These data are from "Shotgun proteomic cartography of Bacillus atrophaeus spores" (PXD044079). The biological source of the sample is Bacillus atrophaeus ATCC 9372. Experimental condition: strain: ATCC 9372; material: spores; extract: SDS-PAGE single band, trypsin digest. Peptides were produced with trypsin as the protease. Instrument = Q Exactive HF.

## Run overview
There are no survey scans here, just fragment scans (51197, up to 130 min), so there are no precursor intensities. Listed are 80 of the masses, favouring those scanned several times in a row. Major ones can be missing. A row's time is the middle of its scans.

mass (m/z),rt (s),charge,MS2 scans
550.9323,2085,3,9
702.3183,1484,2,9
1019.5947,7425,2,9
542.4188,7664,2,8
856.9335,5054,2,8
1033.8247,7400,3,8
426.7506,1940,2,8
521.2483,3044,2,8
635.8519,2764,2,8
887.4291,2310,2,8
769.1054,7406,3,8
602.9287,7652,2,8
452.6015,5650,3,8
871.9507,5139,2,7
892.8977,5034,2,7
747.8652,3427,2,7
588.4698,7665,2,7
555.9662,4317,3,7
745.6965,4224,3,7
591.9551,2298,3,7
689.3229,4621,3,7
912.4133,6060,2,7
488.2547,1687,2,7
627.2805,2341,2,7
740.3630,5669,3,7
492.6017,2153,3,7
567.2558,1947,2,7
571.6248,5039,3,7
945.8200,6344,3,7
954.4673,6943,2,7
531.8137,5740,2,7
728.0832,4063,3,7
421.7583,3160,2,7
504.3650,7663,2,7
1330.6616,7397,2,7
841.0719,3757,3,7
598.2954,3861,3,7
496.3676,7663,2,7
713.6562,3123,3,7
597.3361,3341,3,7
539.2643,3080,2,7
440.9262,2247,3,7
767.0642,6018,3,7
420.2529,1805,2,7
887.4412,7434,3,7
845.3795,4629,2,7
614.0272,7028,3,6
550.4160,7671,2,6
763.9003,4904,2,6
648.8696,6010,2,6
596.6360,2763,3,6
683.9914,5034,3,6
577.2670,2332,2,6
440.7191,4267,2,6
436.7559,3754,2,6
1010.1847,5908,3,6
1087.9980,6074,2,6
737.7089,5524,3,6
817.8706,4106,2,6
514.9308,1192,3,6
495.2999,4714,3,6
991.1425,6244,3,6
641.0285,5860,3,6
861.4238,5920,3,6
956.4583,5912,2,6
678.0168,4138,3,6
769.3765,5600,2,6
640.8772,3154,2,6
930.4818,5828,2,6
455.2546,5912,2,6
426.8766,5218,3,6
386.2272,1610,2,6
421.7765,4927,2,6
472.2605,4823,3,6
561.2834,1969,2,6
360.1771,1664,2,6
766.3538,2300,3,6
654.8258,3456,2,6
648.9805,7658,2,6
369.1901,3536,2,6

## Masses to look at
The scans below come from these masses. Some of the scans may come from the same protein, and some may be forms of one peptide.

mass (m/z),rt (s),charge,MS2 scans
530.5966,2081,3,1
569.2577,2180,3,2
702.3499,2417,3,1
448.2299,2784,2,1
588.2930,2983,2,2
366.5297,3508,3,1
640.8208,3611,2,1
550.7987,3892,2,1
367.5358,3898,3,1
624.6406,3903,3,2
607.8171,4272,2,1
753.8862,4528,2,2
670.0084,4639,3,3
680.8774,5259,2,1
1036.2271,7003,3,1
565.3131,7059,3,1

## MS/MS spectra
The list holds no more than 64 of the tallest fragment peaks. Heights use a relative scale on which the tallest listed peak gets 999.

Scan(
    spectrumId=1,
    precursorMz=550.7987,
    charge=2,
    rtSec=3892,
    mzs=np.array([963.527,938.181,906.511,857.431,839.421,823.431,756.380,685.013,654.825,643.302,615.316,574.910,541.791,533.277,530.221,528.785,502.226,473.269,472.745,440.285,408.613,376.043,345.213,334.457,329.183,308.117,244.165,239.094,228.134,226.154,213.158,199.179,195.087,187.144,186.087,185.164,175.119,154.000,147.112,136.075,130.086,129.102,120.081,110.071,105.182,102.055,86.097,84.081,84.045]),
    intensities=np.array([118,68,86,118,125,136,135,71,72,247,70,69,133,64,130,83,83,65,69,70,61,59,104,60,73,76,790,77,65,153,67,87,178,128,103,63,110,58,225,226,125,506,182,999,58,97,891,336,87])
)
What each peak is:
- immonium K-NH3, 84.08
- immonium L/I, 86.10
- immonium H, 110.07
- immonium F, 120.08
- y1-H2O, 129.10
- y1-NH3, 130.09
- y1, 147.11
- b2, 195.09
- y2-H2O, 226.15
- y2, 244.17
- b3-H2O, 308.12
- y3, 345.21
- y4-H2O, 440.29
- y9-H2O 2+, 473.27
- a5, 502.23
- b5, 530.22
- parent-H2O 2+, 541.79
- b6, 643.30
- b7, 756.38
- b8-H2O, 839.42
- b8, 857.43
- y8, 906.51
- y9, 963.53
Candidates, best first:
#1 HGMGFILTPK: very strong, 99%

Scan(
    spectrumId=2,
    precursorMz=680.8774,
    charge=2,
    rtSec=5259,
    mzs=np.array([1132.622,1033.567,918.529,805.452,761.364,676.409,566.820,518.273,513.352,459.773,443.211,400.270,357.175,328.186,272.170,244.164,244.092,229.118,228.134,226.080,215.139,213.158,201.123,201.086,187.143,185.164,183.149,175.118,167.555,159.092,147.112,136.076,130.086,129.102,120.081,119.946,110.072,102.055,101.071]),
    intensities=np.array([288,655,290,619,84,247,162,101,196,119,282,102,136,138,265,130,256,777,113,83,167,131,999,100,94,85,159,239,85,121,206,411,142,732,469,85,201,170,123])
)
What each peak is:
- immonium E, 102.06
- immonium Y, 136.08
- y1, 175.12
- internal IV-CO, 185.16
- a2, 201.12
- internal IV, 213.16
- b2, 229.12
- y2, 272.17
- b3, 328.19
- y3, 400.27
- b4, 443.21
- y7 2+, 459.77
- y4, 513.35
- y9 2+, 566.82
- y5, 676.41
- y6, 805.45
- y7, 918.53
- y8, 1033.57
- y9, 1132.62
Candidates, best first:
#1 DIVDIEYIKPR: very strong, 99%

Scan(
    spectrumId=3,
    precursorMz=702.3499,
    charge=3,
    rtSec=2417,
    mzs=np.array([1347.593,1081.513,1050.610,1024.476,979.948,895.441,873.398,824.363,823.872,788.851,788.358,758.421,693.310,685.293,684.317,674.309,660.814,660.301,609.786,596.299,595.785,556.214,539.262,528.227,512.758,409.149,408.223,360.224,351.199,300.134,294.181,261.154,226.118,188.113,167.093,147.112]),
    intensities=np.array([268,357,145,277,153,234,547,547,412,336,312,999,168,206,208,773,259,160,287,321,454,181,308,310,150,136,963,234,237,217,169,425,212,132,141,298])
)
What each peak is:
- y1, 147.11
- y2, 261.15
- internal PMA, 300.13
- y3, 360.22
- b8 2+, 512.76
- b10 2+, 609.79
- b11 2+, 674.31
- y7, 758.42
- b13 2+, 788.36
- b14 2+, 823.87
- b15 2+, 873.40
- b7, 895.44
- b17 2+, 979.95
- b8, 1024.48
- b9, 1081.51
- b11, 1347.59
Candidates, best first:
#1 MVERHEIEGHEPMAVVNK: very strong, 99%

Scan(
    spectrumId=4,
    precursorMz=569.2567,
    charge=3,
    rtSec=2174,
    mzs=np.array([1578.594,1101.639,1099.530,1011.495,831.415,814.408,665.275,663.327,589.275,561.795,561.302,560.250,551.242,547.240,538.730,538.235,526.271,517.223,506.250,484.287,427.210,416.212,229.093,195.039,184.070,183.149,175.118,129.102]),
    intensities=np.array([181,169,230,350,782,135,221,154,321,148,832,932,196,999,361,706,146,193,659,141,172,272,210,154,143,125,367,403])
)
What each peak is:
- y1, 175.12
- b2, 229.09
- y7 2+, 416.21
- y4, 526.27
- y10 2+, 589.28
- y5, 663.33
- y7, 831.42
Candidates, best first:
#1 NNNWNTMPAHVHDR: very strong, 99%

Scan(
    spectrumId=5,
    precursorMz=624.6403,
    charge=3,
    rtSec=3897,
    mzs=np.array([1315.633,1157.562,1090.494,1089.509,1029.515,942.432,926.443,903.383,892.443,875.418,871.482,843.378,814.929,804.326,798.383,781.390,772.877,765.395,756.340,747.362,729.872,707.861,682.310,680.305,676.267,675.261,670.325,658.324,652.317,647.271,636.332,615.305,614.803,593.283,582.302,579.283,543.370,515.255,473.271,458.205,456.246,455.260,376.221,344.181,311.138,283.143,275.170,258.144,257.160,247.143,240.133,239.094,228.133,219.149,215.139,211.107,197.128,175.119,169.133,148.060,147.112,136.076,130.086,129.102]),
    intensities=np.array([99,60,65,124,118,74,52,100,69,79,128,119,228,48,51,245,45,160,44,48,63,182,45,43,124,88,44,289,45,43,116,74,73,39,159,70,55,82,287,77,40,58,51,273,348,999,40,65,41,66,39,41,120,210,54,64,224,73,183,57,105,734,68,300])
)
What each peak is:
- y1-H2O, 129.10
- y1-NH3, 130.09
- immonium Y, 136.08
- y1, 147.11
- internal FV-CO, 219.15
- y4-H2O 2+, 228.13
- internal FV, 247.14
- y2-H2O, 257.16
- y2-NH3, 258.14
- y2, 275.17
- a2, 283.14
- b2, 311.14
- y3, 376.22
- y4-H2O, 455.26
- y4-NH3, 456.25
- b3, 458.21
- y4, 473.27
- y8 2+, 515.26
- y10 2+, 579.28
- y11 2+, 614.80
- y11 2+ M+1, 615.31
- y5, 636.33
- y12 2+, 658.32
- y13 2+, 707.86
- y6-NH3, 747.36
- y14-NH3 2+, 772.88
- y14 2+, 781.39
- y7-NH3, 875.42
- y7, 892.44
- y8, 1029.52
- b10-H2O, 1090.49
- y10, 1157.56
- y12, 1315.63
Candidates, best first:
#1 FYFVSAGAHQQYPTQK: very strong, 99%

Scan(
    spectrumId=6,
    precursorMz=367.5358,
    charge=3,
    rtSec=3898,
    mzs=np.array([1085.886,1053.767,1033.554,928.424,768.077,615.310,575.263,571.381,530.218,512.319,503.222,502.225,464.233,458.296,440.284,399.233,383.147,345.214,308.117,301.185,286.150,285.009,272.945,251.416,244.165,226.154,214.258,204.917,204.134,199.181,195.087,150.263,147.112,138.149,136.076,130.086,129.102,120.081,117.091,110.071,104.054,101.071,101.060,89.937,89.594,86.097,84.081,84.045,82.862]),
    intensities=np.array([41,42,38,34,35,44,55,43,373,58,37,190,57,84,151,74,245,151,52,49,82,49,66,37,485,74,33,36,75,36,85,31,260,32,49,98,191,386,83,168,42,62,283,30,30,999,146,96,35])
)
The same neutral mass as scan 1, at another charge and at about the same time. Recurring here: that scan's b2, b5, y1, y2 and y3.
What each peak is:
- immonium K-NH3, 84.08
- immonium L/I, 86.10
- immonium M, 104.05
- immonium H, 110.07
- immonium F, 120.08
- y1-H2O, 129.10
- y1-NH3, 130.09
- y1, 147.11
- b2, 195.09
- y2-H2O, 226.15
- y2, 244.17
- b3-H2O, 308.12
- y3, 345.21
- b4, 383.15
- y4-H2O, 440.28
- y4, 458.30
- a5, 502.23
- b5, 530.22
- y5, 571.38
Candidates, best first:
#1 HGMGFILTPK: very strong, 99%

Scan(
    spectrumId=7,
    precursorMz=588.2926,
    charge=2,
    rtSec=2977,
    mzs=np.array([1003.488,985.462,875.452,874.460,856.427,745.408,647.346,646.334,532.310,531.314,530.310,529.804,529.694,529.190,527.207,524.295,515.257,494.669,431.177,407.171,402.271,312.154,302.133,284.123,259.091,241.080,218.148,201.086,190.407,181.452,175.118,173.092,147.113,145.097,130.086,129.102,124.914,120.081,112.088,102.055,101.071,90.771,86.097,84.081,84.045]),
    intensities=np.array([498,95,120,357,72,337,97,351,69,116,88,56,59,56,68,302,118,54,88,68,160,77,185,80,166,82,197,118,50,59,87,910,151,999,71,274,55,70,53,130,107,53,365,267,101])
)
What each peak is:
- immonium E-H2O, 84.05
- immonium K-NH3, 84.08
- immonium L/I, 86.10
- immonium E, 102.06
- y1-H2O, 129.10
- y1-NH3, 130.09
- a2, 145.10
- y1, 147.11
- b2, 173.09
- internal AE, 201.09
- y2, 218.15
- internal EE-H2O, 241.08
- internal EE, 259.09
- b3-H2O, 284.12
- b3, 302.13
- y4, 402.27
- b4, 431.18
- y5, 531.31
- y6, 646.33
- y7, 745.41
- y8, 874.46
- y9, 1003.49
Candidates, best first:
#1 TAEEVDEALAK: very strong, 99%

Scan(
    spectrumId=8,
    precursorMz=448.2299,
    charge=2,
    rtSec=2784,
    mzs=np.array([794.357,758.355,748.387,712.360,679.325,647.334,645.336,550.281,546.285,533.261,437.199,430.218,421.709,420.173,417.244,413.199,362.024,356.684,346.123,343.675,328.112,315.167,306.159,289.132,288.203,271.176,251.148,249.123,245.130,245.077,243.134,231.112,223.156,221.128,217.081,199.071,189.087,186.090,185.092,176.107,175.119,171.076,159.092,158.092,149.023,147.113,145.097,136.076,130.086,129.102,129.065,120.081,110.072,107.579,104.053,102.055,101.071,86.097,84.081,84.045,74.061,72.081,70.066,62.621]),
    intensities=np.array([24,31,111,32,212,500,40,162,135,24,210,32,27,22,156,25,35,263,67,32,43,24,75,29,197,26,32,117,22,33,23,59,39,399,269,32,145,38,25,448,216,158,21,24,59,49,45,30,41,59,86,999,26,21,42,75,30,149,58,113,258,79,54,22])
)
What each peak is:
- immonium T, 74.06
- immonium E-H2O, 84.05
- immonium L/I, 86.10
- immonium E, 102.06
- immonium F, 120.08
- y1-NH3, 158.09
- y1, 175.12
- a2, 221.13
- b2-H2O, 231.11
- internal EL, 243.13
- b2, 249.12
- y2-NH3, 271.18
- y2, 288.20
- y5-H2O 2+, 315.17
- y3, 417.24
- y4, 546.29
- y5, 647.33
- y6, 748.39
Candidates, best first:
#1 FTTEELR: very strong, 99%
Likely interfering peptide: TDEIMMR/2 at m/z 448.20, with b2 217.08, y2 306.16, b3 346.12, y3 437.20, y4 550.28, y5 679.33, y6 794.36

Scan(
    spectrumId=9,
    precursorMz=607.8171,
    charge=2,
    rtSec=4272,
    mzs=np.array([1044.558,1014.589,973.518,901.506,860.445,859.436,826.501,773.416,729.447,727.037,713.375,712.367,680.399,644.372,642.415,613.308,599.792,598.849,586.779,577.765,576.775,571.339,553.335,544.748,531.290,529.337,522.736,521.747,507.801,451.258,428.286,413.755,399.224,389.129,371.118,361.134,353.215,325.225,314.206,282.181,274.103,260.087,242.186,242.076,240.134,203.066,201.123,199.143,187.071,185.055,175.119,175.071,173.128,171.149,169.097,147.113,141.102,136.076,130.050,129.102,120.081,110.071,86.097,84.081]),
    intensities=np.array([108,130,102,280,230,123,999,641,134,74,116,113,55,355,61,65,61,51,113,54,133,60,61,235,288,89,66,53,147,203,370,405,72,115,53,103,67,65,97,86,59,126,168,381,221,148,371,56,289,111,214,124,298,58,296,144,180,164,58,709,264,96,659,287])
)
What each peak is:
- immonium K-NH3, 84.08
- immonium L/I, 86.10
- y1-H2O, 129.10
- y1, 147.11
- a2, 175.07
- b2-H2O, 185.06
- y2-NH3, 201.12
- b2, 203.07
- b3-H2O, 242.08
- b3, 260.09
- internal SGE, 274.10
- internal PLA, 282.18
- y3-NH3, 314.21
- a4, 361.13
- b4-H2O, 371.12
- b4, 389.13
- internal PSLT, 399.22
- y8 2+, 413.76
- y4, 428.29
- y5, 529.34
- y6, 642.42
- y7, 729.45
- y8, 826.50
Candidates, best first:
#1 DSGEPSLTPLAK: very strong, 99%
Likely interfering peptide: SLLKELGAVER/2 at m/z 607.86, with y1 175.12, y5 531.29, y6 644.37, y7 773.42, y8 901.51, y9 1014.59

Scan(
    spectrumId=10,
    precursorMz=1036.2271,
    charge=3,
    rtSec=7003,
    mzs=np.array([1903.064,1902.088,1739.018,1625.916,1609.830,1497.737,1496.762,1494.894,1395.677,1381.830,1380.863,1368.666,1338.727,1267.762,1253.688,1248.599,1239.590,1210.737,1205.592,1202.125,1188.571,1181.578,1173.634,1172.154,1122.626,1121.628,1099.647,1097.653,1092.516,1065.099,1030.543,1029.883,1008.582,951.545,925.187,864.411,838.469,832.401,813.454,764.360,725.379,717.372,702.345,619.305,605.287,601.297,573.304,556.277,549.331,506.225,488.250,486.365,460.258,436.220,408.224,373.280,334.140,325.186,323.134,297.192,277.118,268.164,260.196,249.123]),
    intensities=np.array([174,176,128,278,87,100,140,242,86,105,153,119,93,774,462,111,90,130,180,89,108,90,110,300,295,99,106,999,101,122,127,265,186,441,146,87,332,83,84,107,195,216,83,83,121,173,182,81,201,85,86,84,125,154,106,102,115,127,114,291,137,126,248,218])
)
What each peak is:
- a2, 249.12
- y2, 260.20
- internal PGL, 268.16
- b2, 277.12
- internal GPGL, 325.19
- b3, 334.14
- y3, 373.28
- y4, 486.37
- internal DNIY, 506.23
- y9 2+, 549.33
- a6, 573.30
- b6, 601.30
- internal PEKQEL, 725.38
- b7, 764.36
- y14 2+, 813.45
- y16 2+, 951.55
- parent-NH3 3+, 1030.54
- y18 2+, 1065.10
- b10, 1092.52
- y9, 1097.65
- y19 2+, 1122.63
- y20 2+, 1172.15
- b11-NH3, 1188.57
- b11, 1205.59
- y10, 1210.74
- y21 2+, 1253.69
- y11, 1267.76
- y23 2+, 1338.73
- b12, 1368.67
- y12, 1380.86
- y13, 1494.89
- y14, 1625.92
- y15, 1739.02
- y16, 1902.09
Candidates, best first:
#1 FEGPGLYVDNIYIMNIGLPEKQELILK: very strong, 99%

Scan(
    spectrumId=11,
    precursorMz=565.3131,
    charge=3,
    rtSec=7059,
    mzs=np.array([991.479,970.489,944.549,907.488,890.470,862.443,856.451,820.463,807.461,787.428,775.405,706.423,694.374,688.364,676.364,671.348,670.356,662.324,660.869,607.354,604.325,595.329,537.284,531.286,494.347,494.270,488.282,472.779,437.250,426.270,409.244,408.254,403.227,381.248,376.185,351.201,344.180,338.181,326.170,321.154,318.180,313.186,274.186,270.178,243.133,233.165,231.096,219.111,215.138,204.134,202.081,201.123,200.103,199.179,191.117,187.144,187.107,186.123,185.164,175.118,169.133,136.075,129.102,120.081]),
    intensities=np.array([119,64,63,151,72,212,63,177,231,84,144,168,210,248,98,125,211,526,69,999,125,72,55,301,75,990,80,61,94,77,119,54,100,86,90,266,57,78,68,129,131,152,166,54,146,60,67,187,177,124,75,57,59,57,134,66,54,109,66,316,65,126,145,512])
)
What each peak is:
- immonium F, 120.08
- immonium Y, 136.08
- y1, 175.12
- internal VS, 187.11
- b2, 200.10
- internal SN, 202.08
- internal VLG, 270.18
- b3, 313.19
- y2-NH3, 321.15
- y2, 338.18
- internal LFD, 376.19
- b4-NH3, 409.24
- b4, 426.27
- y3, 437.25
- y4, 494.27
- y5, 607.35
- b6-H2O, 670.36
- b6, 688.36
- y6, 706.42
- b7, 787.43
- y7, 820.46
- b8-H2O, 856.45
- y8-NH3, 890.47
- y8, 907.49
- b9-H2O, 970.49
Candidates, best first:
#1 QAILFDVSNVLGVYR: very strong, 99%

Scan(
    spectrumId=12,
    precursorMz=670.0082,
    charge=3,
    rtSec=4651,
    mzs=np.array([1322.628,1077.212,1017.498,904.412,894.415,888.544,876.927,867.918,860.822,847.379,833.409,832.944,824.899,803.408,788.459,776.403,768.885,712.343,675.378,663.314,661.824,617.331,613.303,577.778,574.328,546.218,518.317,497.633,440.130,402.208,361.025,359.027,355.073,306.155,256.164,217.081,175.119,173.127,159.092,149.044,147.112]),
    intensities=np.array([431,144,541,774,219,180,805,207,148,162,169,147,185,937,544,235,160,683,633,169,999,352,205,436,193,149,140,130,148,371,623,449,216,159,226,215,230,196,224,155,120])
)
What each peak is:
- y1, 175.12
- b3, 256.16
- internal PAH, 306.16
- y11 2+, 577.78
- y12 2+, 613.30
- y6, 617.33
- y13 2+, 661.82
- y14 2+, 712.34
- y15 2+, 768.89
- y16-NH3 2+, 824.90
- y16 2+, 833.41
- y8, 847.38
- b18 2+, 867.92
- y17 2+, 876.93
- y9, 904.41
- y10, 1017.50
- y13, 1322.63
Candidates, best first:
#1 AAISELTPAHLGDDAASNVR: very strong, 99%
Likely interfering peptide: TDKLTGYDVEVITEAAKR/3 at m/z 670.36, with b2 217.08, y5 574.33, y6 675.38, y7 788.46, b8 894.42

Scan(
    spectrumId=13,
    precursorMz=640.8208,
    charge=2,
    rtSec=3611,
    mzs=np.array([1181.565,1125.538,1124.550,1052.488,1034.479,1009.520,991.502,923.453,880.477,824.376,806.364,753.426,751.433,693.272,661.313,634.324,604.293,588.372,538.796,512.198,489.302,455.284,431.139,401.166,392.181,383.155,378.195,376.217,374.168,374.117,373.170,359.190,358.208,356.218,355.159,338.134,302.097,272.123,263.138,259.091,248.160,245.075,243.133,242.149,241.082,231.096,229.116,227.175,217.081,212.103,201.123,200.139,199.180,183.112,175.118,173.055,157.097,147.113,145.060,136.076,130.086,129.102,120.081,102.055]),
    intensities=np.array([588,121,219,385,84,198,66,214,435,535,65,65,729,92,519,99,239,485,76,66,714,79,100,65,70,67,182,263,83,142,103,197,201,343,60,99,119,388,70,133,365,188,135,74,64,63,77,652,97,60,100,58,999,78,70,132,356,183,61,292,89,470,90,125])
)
What each peak is:
- immonium E, 102.06
- a2, 129.10
- y1-NH3, 130.09
- immonium Y, 136.08
- internal GD-CO, 145.06
- y1, 147.11
- b2, 157.10
- internal GD, 173.06
- internal DE-CO, 217.08
- internal EE-CO, 231.10
- internal EE-H2O, 241.08
- internal LQ, 242.15
- internal DE, 245.08
- y2, 248.16
- internal EE, 259.09
- internal YV, 263.14
- b3, 272.12
- internal GDE, 302.10
- y3-H2O, 358.21
- y3-NH3, 359.19
- a4, 373.17
- internal DEE, 374.12
- internal EYV-H2O, 374.17
- y3, 376.22
- b4-H2O, 383.16
- internal EYV, 392.18
- b4, 401.17
- internal GDEE, 431.14
- y4, 489.30
- b5-H2O, 512.20
- y5, 588.37
- b6, 693.27
- y6, 751.43
- y7, 880.48
- y8-H2O, 991.50
- y8, 1009.52
- y9, 1124.55
- y10, 1181.57
Candidates, best first:
#1 VGDEEYVLQTK: very strong, 99%
Likely interfering peptide: IIEVYGPESSGK/2 at m/z 639.83, with b2 227.18, b3 356.22, y4 378.20, b4 455.28, y6 604.29, y7 661.31, y8 824.38, y10 1052.49

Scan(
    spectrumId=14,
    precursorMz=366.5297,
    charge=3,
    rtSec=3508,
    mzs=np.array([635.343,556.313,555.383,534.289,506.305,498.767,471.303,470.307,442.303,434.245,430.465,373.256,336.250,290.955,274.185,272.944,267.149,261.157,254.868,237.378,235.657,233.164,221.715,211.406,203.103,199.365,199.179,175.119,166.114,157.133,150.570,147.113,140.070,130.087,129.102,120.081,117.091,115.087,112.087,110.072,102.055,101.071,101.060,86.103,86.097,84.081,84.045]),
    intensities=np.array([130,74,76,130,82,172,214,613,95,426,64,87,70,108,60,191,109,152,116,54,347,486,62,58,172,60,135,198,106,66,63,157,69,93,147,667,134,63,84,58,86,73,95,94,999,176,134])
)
What each peak is:
- immonium E-H2O, 84.05
- immonium L/I, 86.10
- immonium E, 102.06
- immonium R-NH3, 112.09
- immonium F, 120.08
- y2 2+, 166.11
- y1, 175.12
- a2, 203.10
- y6 2+, 434.25
- y7 2+, 498.77
- y4-NH3, 556.31
Candidates, best first:
#1 TEFFLERR: strong, 95%

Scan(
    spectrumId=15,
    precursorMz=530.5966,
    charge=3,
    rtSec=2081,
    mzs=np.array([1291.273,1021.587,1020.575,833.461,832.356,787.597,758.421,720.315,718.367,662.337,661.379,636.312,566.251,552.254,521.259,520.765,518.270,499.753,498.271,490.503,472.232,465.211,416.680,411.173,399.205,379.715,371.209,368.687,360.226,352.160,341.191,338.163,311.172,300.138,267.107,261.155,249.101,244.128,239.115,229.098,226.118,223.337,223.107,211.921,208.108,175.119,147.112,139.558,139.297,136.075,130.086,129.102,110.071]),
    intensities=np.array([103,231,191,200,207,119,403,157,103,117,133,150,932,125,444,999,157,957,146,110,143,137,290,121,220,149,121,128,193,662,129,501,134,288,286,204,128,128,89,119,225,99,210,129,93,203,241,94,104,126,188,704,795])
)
Compared with scan 3, this peptide measures about 515.26 Da lighter. Shared peaks include that scan's y1, y2, y3 and y7. Shifted by that mass, divided by the ion's charge: that scan's b9 to 566.25 (b5 here), b10 2+ to 352.16 (b6 2+ here), b11 2+ to 416.68 (b7 2+ here).
What each peak is:
- immonium H, 110.07
- y1-H2O, 129.10
- y1-NH3, 130.09
- y1, 147.11
- a2, 239.12
- y2-NH3, 244.13
- b2-H2O, 249.10
- y2, 261.16
- b2, 267.11
- internal PMA, 300.14
- b6 2+, 352.16
- y3, 360.23
- y7 2+, 379.72
- internal PMAV, 399.21
- b7 2+, 416.68
- b8 2+, 465.21
- internal PMAVV, 498.27
- b5, 566.25
- y12 2+, 662.34
- y7, 758.42
- b7, 832.36
Candidates, best first:
#1 HEIEGHEPMAVVNK: very strong, 99%

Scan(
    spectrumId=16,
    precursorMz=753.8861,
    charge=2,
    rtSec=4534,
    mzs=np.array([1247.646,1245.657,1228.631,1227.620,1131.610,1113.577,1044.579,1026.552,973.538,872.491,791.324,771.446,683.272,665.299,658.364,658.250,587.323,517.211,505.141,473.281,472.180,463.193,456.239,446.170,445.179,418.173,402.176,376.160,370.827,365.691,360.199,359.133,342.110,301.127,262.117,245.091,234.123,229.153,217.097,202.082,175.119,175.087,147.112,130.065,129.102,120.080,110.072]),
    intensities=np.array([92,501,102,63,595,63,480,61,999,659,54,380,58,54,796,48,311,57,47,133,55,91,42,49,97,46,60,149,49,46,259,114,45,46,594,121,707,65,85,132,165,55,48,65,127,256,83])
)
What each peak is:
- immonium F, 120.08
- y1, 175.12
- internal NS, 202.08
- a2, 234.12
- b2-NH3, 245.09
- b2, 262.12
- b3-NH3, 359.13
- y3, 360.20
- b3, 376.16
- b4-H2O, 445.18
- b4-NH3, 446.17
- b4, 463.19
- y4, 473.28
- b5-NH3, 517.21
- y5, 587.32
- y6, 658.36
- y7, 771.45
- y8, 872.49
- y9, 973.54
- y10-H2O, 1026.55
- y10, 1044.58
- y11, 1131.61
- y12-NH3, 1228.63
- y12, 1245.66
Candidates, best first:
#1 NFNSATTIANLGQR: very strong, 99%

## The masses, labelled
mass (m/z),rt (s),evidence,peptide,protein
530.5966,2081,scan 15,HEIEGHEPMAVVNK,YqiW (A0ABN3ZBV6)
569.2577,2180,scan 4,NNNWNTMPAHVHDR,kduI
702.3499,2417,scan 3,MVERHEIEGHEPMAVVNK,YqiW (A0ABN3ZBV6)
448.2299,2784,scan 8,FTTEELR,kduI
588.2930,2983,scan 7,TAEEVDEALAK,YqiW (A0ABN3ZBV6)
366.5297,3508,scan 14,TEFFLERR,kduI
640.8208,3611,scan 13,VGDEEYVLQTK,kduI
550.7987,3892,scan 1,HGMGFILTPK,YIEGIA domain-containing protein (A0ABN3ZDC6)
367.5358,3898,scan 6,HGMGFILTPK,YIEGIA domain-containing protein (A0ABN3ZDC6)
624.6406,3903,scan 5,FYFVSAGAHQQYPTQK,kduI
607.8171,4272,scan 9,DSGEPSLTPLAK,YIEGIA domain-containing protein (A0ABN3ZDC6)
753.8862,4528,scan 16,NFNSATTIANLGQR,YIEGIA domain-containing protein (A0ABN3ZDC6)
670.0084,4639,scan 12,AAISELTPAHLGDDAASNVR,kduI
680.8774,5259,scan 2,DIVDIEYIKPR,YIEGIA domain-containing protein (A0ABN3ZDC6)
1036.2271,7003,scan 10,FEGPGLYVDNIYIMNIGLPEKQELILK,YIEGIA domain-containing protein (A0ABN3ZDC6)
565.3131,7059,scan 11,QAILFDVSNVLGVYR,YIEGIA domain-containing protein (A0ABN3ZDC6)

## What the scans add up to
- Scans 1, 2, 6, 9, 10, 11 and 16: 6 peptides of YIEGIA domain-containing protein (BATR1942_09300, A0ABN3ZDC6). These scans cover residues 158-246 of its 297 residues.
- Scans 3, 7 and 15: 3 peptides of YqiW (BATR1942_10305, A0ABN3ZBV6). These scans cover residues 30-40 and 116-133 of its 145 residues.
- Scans 4, 5, 8, 12, 13 and 14: 6 peptides of 4-deoxy-L-threo-5-hexosulose-uronate ketol-isomerase (kduI, A0ABM5LXV4). These scans cover residues 15-21, 67-74, 89-99, 123-158 and 184-197 of its 275 residues.